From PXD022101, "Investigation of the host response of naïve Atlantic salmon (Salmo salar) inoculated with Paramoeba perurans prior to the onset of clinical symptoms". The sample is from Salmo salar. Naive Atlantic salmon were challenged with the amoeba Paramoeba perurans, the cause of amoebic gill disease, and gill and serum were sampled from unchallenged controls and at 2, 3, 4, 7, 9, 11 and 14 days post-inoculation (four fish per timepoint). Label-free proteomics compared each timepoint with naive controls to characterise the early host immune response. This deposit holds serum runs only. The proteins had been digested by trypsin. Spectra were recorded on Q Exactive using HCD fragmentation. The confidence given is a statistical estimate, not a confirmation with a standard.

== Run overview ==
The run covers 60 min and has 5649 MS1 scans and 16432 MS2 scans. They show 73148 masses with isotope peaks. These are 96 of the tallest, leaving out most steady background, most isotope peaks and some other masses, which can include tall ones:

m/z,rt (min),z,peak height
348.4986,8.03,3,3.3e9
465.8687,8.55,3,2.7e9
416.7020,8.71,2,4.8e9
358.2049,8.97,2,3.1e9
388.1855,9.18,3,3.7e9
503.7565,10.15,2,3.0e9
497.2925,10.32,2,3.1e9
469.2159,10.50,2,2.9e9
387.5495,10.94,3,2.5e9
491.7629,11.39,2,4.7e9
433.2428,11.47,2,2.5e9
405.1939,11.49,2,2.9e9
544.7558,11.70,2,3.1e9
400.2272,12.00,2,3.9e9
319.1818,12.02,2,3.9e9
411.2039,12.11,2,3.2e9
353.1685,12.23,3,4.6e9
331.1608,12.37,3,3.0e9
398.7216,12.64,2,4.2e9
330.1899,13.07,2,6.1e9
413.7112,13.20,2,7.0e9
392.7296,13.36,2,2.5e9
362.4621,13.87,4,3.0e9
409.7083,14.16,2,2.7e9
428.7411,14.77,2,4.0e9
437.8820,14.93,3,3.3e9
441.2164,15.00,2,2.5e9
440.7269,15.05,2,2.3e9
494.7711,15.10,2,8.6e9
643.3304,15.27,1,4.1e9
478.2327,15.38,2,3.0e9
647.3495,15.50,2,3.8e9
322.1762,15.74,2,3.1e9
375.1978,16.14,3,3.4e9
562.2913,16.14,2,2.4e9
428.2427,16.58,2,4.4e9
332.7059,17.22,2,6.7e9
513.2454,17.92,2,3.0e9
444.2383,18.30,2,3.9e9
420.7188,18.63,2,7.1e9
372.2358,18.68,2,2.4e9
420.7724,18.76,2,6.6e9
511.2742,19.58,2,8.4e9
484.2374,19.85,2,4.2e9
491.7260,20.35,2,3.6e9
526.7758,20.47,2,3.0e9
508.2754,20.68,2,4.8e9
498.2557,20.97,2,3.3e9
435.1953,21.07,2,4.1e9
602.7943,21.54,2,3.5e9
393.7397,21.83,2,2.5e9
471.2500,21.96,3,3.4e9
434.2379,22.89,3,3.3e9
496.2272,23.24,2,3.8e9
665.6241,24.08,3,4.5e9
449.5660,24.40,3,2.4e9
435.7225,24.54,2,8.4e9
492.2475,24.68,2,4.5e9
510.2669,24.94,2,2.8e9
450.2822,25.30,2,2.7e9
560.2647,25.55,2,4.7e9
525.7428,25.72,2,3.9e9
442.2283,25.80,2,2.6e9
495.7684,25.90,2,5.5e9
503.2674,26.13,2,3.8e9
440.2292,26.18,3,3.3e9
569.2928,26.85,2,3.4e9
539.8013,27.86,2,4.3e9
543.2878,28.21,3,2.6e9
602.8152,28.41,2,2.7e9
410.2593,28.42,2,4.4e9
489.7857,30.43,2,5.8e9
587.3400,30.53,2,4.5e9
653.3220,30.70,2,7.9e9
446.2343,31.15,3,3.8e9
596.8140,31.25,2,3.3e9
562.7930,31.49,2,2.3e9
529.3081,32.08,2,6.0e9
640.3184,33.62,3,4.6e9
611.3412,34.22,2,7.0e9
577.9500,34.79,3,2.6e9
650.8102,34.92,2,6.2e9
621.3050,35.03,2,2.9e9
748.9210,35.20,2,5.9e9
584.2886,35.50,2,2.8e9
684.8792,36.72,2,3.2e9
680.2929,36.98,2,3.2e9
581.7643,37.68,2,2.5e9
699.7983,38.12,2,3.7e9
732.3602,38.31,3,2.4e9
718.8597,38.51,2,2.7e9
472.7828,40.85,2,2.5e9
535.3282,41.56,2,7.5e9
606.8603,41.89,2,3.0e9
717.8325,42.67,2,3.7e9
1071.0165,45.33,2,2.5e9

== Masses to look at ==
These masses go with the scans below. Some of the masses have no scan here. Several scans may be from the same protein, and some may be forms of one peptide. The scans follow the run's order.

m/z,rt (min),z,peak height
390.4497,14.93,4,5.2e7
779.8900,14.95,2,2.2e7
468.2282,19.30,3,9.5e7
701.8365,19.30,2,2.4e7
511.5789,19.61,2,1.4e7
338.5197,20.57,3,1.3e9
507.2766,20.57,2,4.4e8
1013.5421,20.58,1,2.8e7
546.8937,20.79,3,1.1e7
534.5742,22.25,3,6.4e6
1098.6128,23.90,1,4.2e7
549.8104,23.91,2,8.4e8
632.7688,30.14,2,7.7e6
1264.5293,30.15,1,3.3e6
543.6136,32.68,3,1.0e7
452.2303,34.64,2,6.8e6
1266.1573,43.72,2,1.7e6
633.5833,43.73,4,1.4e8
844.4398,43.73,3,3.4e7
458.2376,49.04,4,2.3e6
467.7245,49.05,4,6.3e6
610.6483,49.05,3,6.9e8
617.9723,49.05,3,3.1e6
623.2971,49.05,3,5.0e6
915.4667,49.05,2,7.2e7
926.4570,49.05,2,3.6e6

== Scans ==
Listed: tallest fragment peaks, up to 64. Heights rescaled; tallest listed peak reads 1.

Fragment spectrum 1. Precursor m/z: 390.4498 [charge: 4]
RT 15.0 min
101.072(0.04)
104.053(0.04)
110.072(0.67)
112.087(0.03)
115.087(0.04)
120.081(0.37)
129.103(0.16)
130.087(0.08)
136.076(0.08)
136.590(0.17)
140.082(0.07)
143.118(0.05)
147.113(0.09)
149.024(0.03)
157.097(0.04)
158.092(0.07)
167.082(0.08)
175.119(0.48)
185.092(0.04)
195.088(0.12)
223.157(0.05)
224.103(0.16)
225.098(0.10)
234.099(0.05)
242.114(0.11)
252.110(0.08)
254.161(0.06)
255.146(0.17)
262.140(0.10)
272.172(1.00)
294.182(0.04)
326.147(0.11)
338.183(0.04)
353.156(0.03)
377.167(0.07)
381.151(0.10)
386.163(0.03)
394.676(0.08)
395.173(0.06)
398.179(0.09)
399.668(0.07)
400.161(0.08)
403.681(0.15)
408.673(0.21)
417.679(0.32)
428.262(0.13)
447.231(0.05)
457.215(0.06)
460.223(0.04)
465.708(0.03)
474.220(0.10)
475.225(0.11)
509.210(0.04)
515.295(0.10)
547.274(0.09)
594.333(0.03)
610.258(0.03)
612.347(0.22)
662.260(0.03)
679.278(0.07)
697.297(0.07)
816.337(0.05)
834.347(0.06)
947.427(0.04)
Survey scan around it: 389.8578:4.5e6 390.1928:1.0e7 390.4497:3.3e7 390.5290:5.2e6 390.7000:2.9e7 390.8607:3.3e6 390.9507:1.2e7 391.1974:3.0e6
Top hit: HGGEQTSHIPSGVPR
Assignment confidence: very high, 99%
Ion assignments: 101.072 = imm(Q), 110.072 = imm(H), 112.087 = imm(R-NH3), 129.103 = internal GV-CO, 136.590 = y2++, 157.097 = internal GV, 158.092 = y1-NH3, 167.082 = internal PS-H2O, 175.119 = y1, 185.092 = internal PS, 195.088 = b2, 224.103 = internal PSG-H2O, 225.098 = internal SH, 234.099 = b3-H2O, 242.114 = internal PSG, 252.110 = b3, 254.161 = y2-H2O, 255.146 = y2-NH3, 272.172 = y2, 326.147 = internal TSH, 338.183 = internal SHI, 353.156 = a4, 381.151 = b4, 408.673 = b8-H2O++, 417.679 = b8++, 428.262 = y4, 465.708 = b9-NH3++, 474.220 = b9++, 509.210 = b5, 515.295 = y5, 594.333 = y6-H2O, 610.258 = b6, 612.347 = y6, 679.278 = b7-H2O, 697.297 = b7, 816.337 = b8-H2O, 834.347 = b8, 947.427 = b9

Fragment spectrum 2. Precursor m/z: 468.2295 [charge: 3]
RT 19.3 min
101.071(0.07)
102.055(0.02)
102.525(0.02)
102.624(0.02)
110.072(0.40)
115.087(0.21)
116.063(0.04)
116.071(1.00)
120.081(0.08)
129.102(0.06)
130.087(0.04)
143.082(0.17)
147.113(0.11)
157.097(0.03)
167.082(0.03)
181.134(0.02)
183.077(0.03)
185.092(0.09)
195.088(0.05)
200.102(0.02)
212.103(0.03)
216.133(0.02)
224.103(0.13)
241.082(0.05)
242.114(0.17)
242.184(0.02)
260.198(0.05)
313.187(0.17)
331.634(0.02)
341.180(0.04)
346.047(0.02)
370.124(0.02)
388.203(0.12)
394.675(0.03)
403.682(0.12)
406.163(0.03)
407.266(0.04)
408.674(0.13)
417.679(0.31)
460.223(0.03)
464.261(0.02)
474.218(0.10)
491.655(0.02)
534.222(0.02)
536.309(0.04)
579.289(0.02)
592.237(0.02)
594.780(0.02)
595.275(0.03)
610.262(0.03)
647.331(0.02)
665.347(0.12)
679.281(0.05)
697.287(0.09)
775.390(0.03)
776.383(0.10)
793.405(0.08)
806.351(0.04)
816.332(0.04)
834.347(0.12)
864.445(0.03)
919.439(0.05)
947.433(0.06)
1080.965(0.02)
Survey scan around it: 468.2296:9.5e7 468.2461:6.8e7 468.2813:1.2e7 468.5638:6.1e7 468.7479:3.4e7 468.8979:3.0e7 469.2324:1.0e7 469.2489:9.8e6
Compared with scan 1, the neutral mass is about 156.10 Da lighter. The peaks in common include that scan's b2, b6, b7, b8, b8++, b9 and b9++. Shifted by that mass: that scan's y2 to 116.071 (y1 here).
Top hit: HGGEQTSHIPSGVP
Assignment confidence: very high, 99%
Ion assignments: 101.071 = imm(Q), 102.055 = imm(E), 110.072 = imm(H), 116.071 = y1, 129.102 = internal GV-CO, 157.097 = internal GV, 167.082 = internal PS-H2O, 185.092 = internal PS, 195.088 = b2, 224.103 = internal PSG-H2O, 242.114 = internal PSG, 341.180 = y4-H2O, 388.203 = y8-H2O++, 408.674 = b8-H2O++, 417.679 = b8++, 474.218 = b9++, 592.237 = b6-H2O, 594.780 = b12++, 610.262 = b6, 679.281 = b7-H2O, 697.287 = b7, 793.405 = y8, 806.351 = a8, 816.332 = b8-H2O, 834.347 = b8, 919.439 = a9, 947.433 = b9

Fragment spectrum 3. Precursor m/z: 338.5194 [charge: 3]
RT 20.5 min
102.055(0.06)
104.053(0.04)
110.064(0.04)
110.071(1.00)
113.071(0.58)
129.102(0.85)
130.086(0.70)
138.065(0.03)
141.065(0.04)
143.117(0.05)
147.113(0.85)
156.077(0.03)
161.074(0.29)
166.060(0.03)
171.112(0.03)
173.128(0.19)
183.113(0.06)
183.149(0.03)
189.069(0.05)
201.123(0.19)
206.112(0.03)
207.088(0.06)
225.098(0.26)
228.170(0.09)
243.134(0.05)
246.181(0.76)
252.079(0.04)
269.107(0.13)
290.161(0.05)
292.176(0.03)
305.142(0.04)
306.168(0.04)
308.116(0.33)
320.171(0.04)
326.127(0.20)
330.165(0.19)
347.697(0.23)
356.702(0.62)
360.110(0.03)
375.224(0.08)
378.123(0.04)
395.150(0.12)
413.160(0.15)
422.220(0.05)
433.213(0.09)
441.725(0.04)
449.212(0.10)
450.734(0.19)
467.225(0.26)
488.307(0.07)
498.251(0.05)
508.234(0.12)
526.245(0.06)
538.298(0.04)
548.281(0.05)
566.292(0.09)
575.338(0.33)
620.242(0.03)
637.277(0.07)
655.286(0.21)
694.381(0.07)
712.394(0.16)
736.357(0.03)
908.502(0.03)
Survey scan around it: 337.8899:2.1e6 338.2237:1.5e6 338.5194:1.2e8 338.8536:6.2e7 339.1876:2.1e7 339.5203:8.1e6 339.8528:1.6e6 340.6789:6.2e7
Top hit: LGMHSIEVK
Assignment confidence: very high, 99%
Ion assignments: 102.055 = imm(E), 104.053 = imm(M), 110.071 = imm(H), 129.102 = y1-H2O, 130.086 = y1-NH3, 143.117 = a2, 147.113 = y1, 161.074 = internal GM-CO, 171.112 = b2, 173.128 = internal SI-CO, 183.113 = internal SI-H2O, 189.069 = internal GM, 201.123 = internal SI, 207.088 = internal HS-H2O, 225.098 = internal HS, 228.170 = y2-H2O, 243.134 = internal IE, 246.181 = y2, 269.107 = internal MH, 320.171 = b6++, 326.127 = internal GMH, 330.165 = internal SIE, 347.697 = y6-H2O++, 356.702 = y6++, 375.224 = y3, 413.160 = internal GMHS, 422.220 = y7++, 441.725 = y8-H2O++, 450.734 = y8++, 467.225 = internal HSIE, 488.307 = y4, 498.251 = a5, 508.234 = b5-H2O, 526.245 = b5, 575.338 = y5, 694.381 = y6-H2O, 712.394 = y6

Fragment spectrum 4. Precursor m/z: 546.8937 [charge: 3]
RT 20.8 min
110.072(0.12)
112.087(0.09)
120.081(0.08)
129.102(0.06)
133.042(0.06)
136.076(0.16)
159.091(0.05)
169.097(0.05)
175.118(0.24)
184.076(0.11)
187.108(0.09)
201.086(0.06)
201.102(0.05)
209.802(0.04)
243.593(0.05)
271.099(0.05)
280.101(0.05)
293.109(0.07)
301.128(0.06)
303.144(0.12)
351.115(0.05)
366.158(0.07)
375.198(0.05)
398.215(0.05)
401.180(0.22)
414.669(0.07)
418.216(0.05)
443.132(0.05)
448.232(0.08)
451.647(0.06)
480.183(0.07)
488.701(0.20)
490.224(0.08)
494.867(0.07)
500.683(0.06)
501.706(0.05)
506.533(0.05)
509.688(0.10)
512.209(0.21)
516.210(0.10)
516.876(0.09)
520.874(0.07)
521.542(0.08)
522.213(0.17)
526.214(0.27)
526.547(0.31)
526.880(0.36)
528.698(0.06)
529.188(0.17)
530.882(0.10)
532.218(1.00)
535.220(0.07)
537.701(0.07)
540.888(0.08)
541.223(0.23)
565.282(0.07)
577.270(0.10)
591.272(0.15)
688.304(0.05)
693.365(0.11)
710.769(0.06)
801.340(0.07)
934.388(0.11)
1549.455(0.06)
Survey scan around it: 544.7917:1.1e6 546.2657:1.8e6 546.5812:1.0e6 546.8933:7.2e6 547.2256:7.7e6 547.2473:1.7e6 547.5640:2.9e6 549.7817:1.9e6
Top hit: YRQEVNMDAMSTR + a calcium ion in place of two protons (+37.947 Da) (site open)
Assignment confidence: low, 40%
Ion assignments: 112.087 = imm(R-NH3), 136.076 = imm(Y), 175.118 = y1, 303.144 = b2-NH3, 414.669 = b6++, 448.232 = b3, 480.183 = b7++, 528.698 = b8-H2O++, 529.188 = b8-NH3++, 537.701 = b8++, 540.888 = precursor-H2O+++, 541.223 = precursor-NH3+++, 565.282 = y5

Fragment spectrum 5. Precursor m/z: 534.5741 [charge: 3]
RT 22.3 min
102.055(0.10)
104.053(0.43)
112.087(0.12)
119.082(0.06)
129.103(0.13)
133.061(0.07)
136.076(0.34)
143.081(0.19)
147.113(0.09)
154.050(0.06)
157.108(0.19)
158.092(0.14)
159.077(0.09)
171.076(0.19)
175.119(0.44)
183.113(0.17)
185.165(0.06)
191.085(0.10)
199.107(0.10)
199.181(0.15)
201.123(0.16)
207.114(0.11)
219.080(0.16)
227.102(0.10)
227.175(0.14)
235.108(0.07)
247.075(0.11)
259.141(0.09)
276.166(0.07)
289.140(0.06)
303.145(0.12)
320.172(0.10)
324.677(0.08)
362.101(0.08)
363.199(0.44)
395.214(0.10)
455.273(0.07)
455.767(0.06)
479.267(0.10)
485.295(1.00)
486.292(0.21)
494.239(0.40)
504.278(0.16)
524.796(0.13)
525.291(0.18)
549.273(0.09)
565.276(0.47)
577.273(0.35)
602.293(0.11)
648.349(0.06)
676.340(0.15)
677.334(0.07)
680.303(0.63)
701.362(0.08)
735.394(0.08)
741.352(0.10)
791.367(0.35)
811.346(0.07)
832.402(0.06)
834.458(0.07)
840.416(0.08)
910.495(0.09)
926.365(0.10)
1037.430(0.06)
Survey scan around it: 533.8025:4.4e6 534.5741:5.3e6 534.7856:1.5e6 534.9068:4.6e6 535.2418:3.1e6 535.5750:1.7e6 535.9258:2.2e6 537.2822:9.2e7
Top hit: YRQEVN[Deamidated]MDAMSTR
Assignment confidence: very high, 99%
Ion assignments: 102.055 = imm(E), 104.053 = imm(M), 112.087 = imm(R-NH3), 136.076 = imm(Y), 157.108 = y1-H2O, 158.092 = y1-NH3, 175.119 = y1, 191.085 = internal MS-CO, 219.080 = internal MS, 247.075 = internal N[Deamidated]M, 259.141 = y2-NH3, 276.166 = y2, 289.140 = b4++, 303.145 = b2-NH3, 320.172 = b2, 362.101 = internal N[Deamidated]MD, 363.199 = y3, 494.239 = y4, 565.276 = y5, 577.273 = b4, 648.349 = a5, 676.340 = b5, 680.303 = y6, 791.367 = b6, 811.346 = y7, 926.365 = y8, 1037.430 = b8

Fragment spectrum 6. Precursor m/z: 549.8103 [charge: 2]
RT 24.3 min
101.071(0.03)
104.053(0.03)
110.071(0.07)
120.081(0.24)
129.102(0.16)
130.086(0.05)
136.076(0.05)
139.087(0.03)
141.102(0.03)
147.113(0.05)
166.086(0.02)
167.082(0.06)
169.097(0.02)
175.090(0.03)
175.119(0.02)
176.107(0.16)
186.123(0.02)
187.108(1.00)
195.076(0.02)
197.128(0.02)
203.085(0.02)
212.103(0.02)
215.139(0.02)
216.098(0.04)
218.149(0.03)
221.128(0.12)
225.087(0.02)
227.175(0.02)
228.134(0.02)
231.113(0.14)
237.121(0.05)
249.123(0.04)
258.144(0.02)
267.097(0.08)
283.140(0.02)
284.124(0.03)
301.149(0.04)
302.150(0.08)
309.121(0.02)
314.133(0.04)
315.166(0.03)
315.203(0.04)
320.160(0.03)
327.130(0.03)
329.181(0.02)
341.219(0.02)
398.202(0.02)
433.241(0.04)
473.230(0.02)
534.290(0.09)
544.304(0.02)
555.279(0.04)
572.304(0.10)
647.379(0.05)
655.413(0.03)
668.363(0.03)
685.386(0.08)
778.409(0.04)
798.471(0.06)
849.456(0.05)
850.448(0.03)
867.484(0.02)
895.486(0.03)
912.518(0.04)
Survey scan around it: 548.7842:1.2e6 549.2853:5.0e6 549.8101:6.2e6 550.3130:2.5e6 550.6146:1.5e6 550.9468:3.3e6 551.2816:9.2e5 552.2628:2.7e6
Top hit: KETNVLLNPA
Assignment confidence: very high, 99%
Ion assignments: 169.097 = y2-H2O, 187.108 = y2, 258.144 = b2, 283.140 = y3-H2O, 284.124 = y3-NH3, 301.149 = y3, 315.166 = internal TNV, 341.219 = internal LLN, 473.230 = b4, 555.279 = b5-NH3, 572.304 = b5, 668.363 = b6-NH3, 685.386 = b6, 798.471 = b7, 895.486 = b8-NH3, 912.518 = b8

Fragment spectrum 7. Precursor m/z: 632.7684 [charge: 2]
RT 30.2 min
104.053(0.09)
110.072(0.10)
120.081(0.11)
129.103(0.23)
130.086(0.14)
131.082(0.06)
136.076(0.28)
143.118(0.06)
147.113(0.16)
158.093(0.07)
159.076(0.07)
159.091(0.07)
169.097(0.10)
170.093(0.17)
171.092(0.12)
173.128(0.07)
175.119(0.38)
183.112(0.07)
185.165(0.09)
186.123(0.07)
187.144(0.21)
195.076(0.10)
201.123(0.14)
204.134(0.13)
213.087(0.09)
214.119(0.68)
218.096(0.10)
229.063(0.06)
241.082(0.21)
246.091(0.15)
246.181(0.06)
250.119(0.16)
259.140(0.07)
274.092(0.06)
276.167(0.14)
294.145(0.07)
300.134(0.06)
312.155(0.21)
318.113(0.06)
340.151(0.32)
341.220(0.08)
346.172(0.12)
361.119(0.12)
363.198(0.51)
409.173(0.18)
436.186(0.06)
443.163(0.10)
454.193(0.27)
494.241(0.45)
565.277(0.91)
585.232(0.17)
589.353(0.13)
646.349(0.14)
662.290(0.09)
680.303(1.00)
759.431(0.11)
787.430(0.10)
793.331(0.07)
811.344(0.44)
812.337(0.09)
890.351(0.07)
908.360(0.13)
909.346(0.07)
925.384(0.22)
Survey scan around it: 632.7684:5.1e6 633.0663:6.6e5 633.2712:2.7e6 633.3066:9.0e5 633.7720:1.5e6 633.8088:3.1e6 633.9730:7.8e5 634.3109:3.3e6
Relative to scan 5, the neutral mass is about 337.18 Da lighter. Recurring here: scan 5's y1, y2, y3, y4, y5, y6 and y7. Shifted by that mass: scan 5's b6 to 454.193 (b4 here).
Top hit: [Gln->pyro-Glu]-QEVNMDAMSTR
Assignment confidence: very high, 99%
Ion assignments: 104.053 = imm(M), 158.093 = y1-NH3, 175.119 = y1, 186.123 = internal VN-CO, 213.087 = a2, 214.119 = internal VN, 218.096 = internal NM-CO, 241.082 = b2, 246.091 = internal NM, 259.140 = y2-NH3, 276.167 = y2, 312.155 = a3, 318.113 = internal MDA, 340.151 = b3, 346.172 = y3-NH3, 361.119 = internal NMD, 363.198 = y3, 436.186 = b4-H2O, 454.193 = b4, 494.241 = y4, 565.277 = y5, 585.232 = b5, 662.290 = y6-H2O, 680.303 = y6, 793.331 = y7-H2O, 811.344 = y7, 908.360 = y8-NH3, 925.384 = y8

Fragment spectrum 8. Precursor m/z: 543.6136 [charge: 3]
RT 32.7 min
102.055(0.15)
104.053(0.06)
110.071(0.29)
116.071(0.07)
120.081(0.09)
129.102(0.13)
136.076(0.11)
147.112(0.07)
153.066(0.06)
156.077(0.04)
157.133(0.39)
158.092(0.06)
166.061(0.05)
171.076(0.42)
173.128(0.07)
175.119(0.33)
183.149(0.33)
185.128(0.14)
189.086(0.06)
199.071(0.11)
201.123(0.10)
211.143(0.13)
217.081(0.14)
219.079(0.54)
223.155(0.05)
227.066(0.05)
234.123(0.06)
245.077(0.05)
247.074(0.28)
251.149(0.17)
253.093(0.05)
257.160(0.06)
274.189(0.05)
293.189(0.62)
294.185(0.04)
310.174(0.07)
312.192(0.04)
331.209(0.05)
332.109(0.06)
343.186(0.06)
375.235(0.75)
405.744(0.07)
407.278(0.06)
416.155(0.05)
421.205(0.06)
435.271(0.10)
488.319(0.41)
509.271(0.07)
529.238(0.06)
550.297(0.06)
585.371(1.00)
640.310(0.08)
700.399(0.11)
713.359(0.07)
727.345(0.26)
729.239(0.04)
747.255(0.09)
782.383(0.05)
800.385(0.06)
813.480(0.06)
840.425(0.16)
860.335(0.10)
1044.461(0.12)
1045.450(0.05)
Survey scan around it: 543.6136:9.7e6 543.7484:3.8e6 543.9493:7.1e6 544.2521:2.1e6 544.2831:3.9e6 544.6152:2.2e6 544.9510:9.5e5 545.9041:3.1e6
Top hit: AILHN[Deamidated]YSEDPITVR
Assignment confidence: very high, 98%
Ion assignments: 102.055 = imm(E), 110.071 = imm(H), 136.076 = imm(Y), 157.133 = a2, 158.092 = y1-NH3, 173.128 = internal TV-CO, 175.119 = y1, 183.149 = internal PI-CO, 185.128 = b2, 189.086 = internal SE-CO, 199.071 = internal SE-H2O, 201.123 = internal TV, 211.143 = internal PI, 217.081 = internal SE, 223.155 = internal LH-CO, 227.066 = internal ED-H2O, 245.077 = internal ED, 251.149 = internal LH, 253.093 = internal HN[Deamidated], 257.160 = y2-NH3, 274.189 = y2, 293.189 = y5++, 312.192 = internal PIT, 332.109 = internal SED, 375.235 = y3, 407.278 = a4, 416.155 = internal HN[Deamidated]Y, 435.271 = b4, 488.319 = y4, 529.238 = internal LHN[Deamidated]Y, 550.297 = b5, 585.371 = y5, 700.399 = y6, 713.359 = b6, 782.383 = b7-H2O, 800.385 = b7, 1044.461 = b9

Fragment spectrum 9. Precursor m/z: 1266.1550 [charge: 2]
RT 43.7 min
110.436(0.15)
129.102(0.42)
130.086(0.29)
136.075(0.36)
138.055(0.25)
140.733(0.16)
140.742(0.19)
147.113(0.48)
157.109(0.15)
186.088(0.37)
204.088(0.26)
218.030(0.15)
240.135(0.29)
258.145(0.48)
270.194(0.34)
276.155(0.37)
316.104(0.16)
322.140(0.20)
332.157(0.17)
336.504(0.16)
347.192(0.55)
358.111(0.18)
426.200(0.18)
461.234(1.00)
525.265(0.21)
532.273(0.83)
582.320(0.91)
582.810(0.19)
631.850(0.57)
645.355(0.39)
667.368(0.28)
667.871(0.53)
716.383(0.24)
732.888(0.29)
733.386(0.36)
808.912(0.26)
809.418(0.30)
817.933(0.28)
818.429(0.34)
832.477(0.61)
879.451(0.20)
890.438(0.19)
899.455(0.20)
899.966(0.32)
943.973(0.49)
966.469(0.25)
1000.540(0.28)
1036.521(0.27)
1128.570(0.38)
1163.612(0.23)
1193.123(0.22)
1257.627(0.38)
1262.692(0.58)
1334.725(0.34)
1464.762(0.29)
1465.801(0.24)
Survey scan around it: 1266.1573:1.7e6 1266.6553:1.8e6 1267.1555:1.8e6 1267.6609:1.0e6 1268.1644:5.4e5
Top hit: RLPHLTNPYAVAMTSYALANAEK
Assignment confidence: very high, 99%
Ion assignments: 129.102 = y1-H2O, 130.086 = y1-NH3, 136.075 = imm(Y), 147.113 = y1, 186.088 = internal AN, 258.145 = y2-H2O, 270.194 = b2, 276.155 = y2, 322.140 = internal SYA, 332.157 = internal PYA, 347.192 = y3, 461.234 = y4, 532.273 = y5, 631.850 = b11++, 645.355 = y6, 667.368 = b12++, 716.383 = y7, 732.888 = b13++, 733.386 = b13++ M+1, 817.933 = b15-H2O++, 818.429 = b15-NH3++, 832.477 = b7, 879.451 = y8, 899.455 = b16-H2O++, 899.966 = b16-NH3++, 943.973 = b17++, 1000.540 = b18++, 1128.570 = b21++, 1163.612 = b10, 1193.123 = b22++, 1257.627 = precursor-NH3++, 1262.692 = b11, 1464.762 = b13

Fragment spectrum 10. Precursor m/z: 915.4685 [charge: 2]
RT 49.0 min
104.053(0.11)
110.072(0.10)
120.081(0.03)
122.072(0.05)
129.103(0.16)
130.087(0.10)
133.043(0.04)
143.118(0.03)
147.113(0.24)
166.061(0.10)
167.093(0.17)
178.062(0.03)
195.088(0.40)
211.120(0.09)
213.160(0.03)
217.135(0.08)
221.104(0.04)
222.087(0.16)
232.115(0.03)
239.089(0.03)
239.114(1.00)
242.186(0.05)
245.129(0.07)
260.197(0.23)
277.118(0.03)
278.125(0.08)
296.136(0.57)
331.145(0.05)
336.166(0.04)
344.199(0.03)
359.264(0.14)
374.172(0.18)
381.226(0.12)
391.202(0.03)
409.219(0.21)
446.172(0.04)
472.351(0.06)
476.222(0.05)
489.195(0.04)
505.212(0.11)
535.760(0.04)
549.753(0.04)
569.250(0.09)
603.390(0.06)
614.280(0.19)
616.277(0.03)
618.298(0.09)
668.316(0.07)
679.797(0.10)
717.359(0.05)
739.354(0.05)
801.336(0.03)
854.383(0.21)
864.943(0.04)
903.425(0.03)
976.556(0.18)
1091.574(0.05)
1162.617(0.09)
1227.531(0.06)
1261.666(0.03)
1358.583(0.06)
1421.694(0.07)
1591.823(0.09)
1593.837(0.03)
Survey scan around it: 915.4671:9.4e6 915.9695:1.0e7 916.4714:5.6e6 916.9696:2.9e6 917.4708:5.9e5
Top hit: THGIC[Carbamidomethyl]VADPFEMIVLK
Assignment confidence: very high, 99%
Ion assignments: 104.053 = imm(M), 110.072 = imm(H), 120.081 = imm(F), 129.103 = y1-H2O, 130.087 = y1-NH3, 133.043 = imm(C(cam)), 147.113 = y1, 167.093 = internal HG-CO, 195.088 = internal HG, 211.120 = a2, 213.160 = internal IV, 217.135 = internal PF-CO, 221.104 = b2-H2O, 239.114 = b2, 242.186 = y2-H2O, 245.129 = internal PF, 260.197 = y2, 277.118 = internal FE, 278.125 = b3-H2O, 296.136 = b3, 331.145 = internal GIC[Carbamidomethyl], 344.199 = internal MIV, 359.264 = y3, 374.172 = internal PFE, 381.226 = a4, 409.219 = b4, 446.172 = internal C[Carbamidomethyl]VAD, 472.351 = y4, 476.222 = b9++, 489.195 = internal DPFE, 505.212 = internal PFEM, 549.753 = b10++, 569.250 = b5, 603.390 = y5, 614.280 = b11++, 618.298 = internal PFEMI, 668.316 = b6, 679.797 = b12++, 717.359 = internal PFEMIV, 739.354 = b7, 854.383 = b8, 864.943 = y15++, 976.556 = y8, 1091.574 = y9, 1162.617 = y10, 1227.531 = b11, 1358.583 = b12, 1591.823 = y14

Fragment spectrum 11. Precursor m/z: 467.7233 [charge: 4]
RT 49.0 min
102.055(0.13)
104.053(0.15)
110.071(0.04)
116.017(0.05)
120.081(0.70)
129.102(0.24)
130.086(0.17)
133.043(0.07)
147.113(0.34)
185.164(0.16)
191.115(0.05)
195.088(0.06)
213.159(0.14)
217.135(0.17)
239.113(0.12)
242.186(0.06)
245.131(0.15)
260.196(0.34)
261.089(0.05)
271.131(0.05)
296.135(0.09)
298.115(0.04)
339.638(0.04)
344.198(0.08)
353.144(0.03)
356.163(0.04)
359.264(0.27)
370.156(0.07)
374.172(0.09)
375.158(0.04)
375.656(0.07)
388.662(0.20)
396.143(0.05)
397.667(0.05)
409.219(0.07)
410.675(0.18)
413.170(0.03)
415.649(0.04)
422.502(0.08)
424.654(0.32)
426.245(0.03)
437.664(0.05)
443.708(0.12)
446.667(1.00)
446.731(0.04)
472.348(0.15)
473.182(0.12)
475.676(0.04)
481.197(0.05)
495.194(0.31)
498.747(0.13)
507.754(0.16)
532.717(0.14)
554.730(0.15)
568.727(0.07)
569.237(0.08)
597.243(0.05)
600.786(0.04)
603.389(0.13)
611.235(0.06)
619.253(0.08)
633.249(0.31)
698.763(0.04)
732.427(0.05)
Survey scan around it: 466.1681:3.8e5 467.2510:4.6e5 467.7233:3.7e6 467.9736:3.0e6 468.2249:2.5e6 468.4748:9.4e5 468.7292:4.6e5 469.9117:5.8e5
Against scan 10, the neutral mass is about 37.94 Da heavier. Recurring here: scan 10's b2, b3, b4, y1, y2, y3, y4 and y5. Moved by the same mass, divided by the ion's charge: scan 10's b9++ to 495.194, b10++ to 568.727, b11++ to 633.249, b12++ to 698.763.
Top hit: THGIC[Carbamidomethyl]VADPFEMIVLK and a calcium ion in place of two protons (+37.947 Da), position not fixed by the fragments
Assignment confidence: high, 90%
Ion assignments: 102.055 = imm(E), 104.053 = imm(M), 110.071 = imm(H), 120.081 = imm(F), 129.102 = y1-H2O, 130.086 = y1-NH3, 133.043 = imm(C(cam)), 147.113 = y1, 185.164 = internal IV-CO, 195.088 = internal HG, 213.159 = internal IV, 217.135 = internal MI-CO, 239.113 = b2, 242.186 = y2-H2O, 245.131 = internal MI, 260.196 = y2, 261.089 = internal EM, 296.135 = b3, 344.198 = internal MIV, 359.264 = y3, 374.172 = internal PFE, 409.219 = b4, 437.664 = b8-H2O++, 446.667 = b8++, 472.348 = y4, 495.194 = b9++, 568.727 = b10++, 600.786 = y10++, 603.389 = y5, 633.249 = b11++, 698.763 = b12++, 732.427 = y6

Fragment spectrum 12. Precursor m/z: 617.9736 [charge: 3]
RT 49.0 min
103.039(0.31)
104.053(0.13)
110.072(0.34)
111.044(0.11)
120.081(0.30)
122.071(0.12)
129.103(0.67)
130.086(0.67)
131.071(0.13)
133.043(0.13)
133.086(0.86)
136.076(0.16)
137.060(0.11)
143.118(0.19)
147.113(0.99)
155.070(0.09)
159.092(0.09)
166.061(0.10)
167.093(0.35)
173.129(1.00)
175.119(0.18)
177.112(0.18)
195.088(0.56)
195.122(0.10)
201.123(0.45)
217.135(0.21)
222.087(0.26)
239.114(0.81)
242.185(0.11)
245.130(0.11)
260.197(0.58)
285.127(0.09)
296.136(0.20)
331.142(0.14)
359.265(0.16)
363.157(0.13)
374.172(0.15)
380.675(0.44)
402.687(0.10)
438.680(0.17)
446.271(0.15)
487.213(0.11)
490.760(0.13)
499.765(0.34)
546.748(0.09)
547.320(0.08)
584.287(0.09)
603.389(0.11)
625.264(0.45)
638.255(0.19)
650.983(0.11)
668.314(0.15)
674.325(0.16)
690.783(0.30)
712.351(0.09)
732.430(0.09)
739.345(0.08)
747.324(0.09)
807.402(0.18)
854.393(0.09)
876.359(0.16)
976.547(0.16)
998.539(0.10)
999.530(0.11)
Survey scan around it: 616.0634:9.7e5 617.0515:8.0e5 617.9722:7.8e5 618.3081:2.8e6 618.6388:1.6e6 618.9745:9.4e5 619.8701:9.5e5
Compared with scan 10, the neutral mass is about 21.98 Da heavier. Recurring here: that scan's b3, b6, b7, y1, y2, y3, y5 and y8. Moved by the same mass, divided by the ion's charge: that scan's b8 to 876.359, b9++ to 487.213, b11++ to 625.264, b12++ to 690.783.
Top hit: THGIC[Carbamidomethyl]VADPFEMIVLK, carrying a sodium ion in place of a proton (+21.982 Da) at an undetermined site
Assignment confidence: high, 90%
Ion assignments: 104.053 = imm(M), 110.072 = imm(H), 120.081 = imm(F), 129.103 = y1-H2O, 130.086 = y1-NH3, 133.043 = imm(C(cam)), 147.113 = y1, 167.093 = internal HG-CO, 195.088 = internal HG, 217.135 = internal MI-CO, 239.114 = b2, 242.185 = y2-H2O, 245.130 = internal MI, 260.197 = y2, 285.127 = b5++, 296.136 = b3, 331.142 = internal GIC[Carbamidomethyl], 359.265 = y3, 374.172 = internal PFE, 438.680 = b8++, 487.213 = b9++, 584.287 = y10-NH3++, 603.389 = y5, 625.264 = b11++, 668.314 = b6, 690.783 = b12++, 732.430 = y6, 739.345 = b7, 747.324 = b13++, 807.402 = y14++, 876.359 = b8, 976.547 = y8

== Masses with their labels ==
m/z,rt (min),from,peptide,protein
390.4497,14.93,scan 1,HGGEQTSHIPSGVPR,Complement C3 (A0A1S3QRL5)
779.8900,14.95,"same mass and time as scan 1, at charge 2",HGGEQTSHIPSGVPR,Complement C3 (A0A1S3QRL5)
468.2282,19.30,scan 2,HGGEQTSHIPSGVP,Complement C3 (A0A1S3QRL5)
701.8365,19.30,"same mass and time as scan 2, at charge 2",HGGEQTSHIPSGVP,Complement C3 (A0A1S3QRL5)
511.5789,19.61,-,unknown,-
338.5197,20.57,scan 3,LGMHSIEVK,Complement C3 (A0A1S3QRL5)
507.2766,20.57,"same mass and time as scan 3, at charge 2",LGMHSIEVK,Complement C3 (A0A1S3QRL5)
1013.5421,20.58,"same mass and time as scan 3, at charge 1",LGMHSIEVK,Complement C3 (A0A1S3QRL5)
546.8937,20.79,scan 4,YRQEVNMDAMSTR with a calcium ion in place of two protons (+37.947 Da); the site is not settled (only a guess),"Complement C3 (A0A1S3QRL5), if the peptide is right"
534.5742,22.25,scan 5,YRQEVN[Deamidated]MDAMSTR,Complement C3 (A0A1S3QRL5)
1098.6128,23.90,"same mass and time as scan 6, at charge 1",KETNVLLNPA,Complement C3 (A0A1S3QRL5)
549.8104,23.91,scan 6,KETNVLLNPA,Complement C3 (A0A1S3QRL5)
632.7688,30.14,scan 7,[Gln->pyro-Glu]-QEVNMDAMSTR,Complement C3 (A0A1S3QRL5)
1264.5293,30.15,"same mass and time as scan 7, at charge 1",[Gln->pyro-Glu]-QEVNMDAMSTR,Complement C3 (A0A1S3QRL5)
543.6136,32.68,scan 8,AILHN[Deamidated]YSEDPITVR,Complement C3 (A0A1S3QRL5)
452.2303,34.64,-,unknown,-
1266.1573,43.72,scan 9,RLPHLTNPYAVAMTSYALANAEK,Complement C3 (A0A1S3QRL5)
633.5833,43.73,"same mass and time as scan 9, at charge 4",RLPHLTNPYAVAMTSYALANAEK,Complement C3 (A0A1S3QRL5)
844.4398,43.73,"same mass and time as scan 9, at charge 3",RLPHLTNPYAVAMTSYALANAEK,Complement C3 (A0A1S3QRL5)
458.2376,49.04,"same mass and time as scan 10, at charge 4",THGIC[Carbamidomethyl]VADPFEMIVLK,Complement C3 (A0A1S3QRL5)
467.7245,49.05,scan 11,THGIC[Carbamidomethyl]VADPFEMIVLK + a calcium ion in place of two protons (+37.947 Da) (site open),Complement C3 (A0A1S3QRL5)
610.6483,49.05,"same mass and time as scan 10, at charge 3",THGIC[Carbamidomethyl]VADPFEMIVLK,Complement C3 (A0A1S3QRL5)
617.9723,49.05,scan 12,THGIC[Carbamidomethyl]VADPFEMIVLK with a sodium ion in place of a proton (+21.982 Da); the site is not settled,Complement C3 (A0A1S3QRL5)
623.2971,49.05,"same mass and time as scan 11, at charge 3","THGIC[Carbamidomethyl]VADPFEMIVLK and a calcium ion in place of two protons (+37.947 Da), position not fixed by the fragments",Complement C3 (A0A1S3QRL5)
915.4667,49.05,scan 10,THGIC[Carbamidomethyl]VADPFEMIVLK,Complement C3 (A0A1S3QRL5)
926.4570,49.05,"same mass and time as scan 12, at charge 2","THGIC[Carbamidomethyl]VADPFEMIVLK, carrying a sodium ion in place of a proton (+21.982 Da) at an undetermined site",Complement C3 (A0A1S3QRL5)

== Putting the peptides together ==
- Scans 1, 2, 3, 5, 6, 7, 8, 9, 10, 11 and 12: 9 peptides of Complement C3 (LOC106595495, A0A1S3QRL5). These scans cover residues 817-832, 854-867, 886-898, 909-917, 944-953, 955-969 and 1180-1202 of its 1664 residues. Scan 4 may belong here too.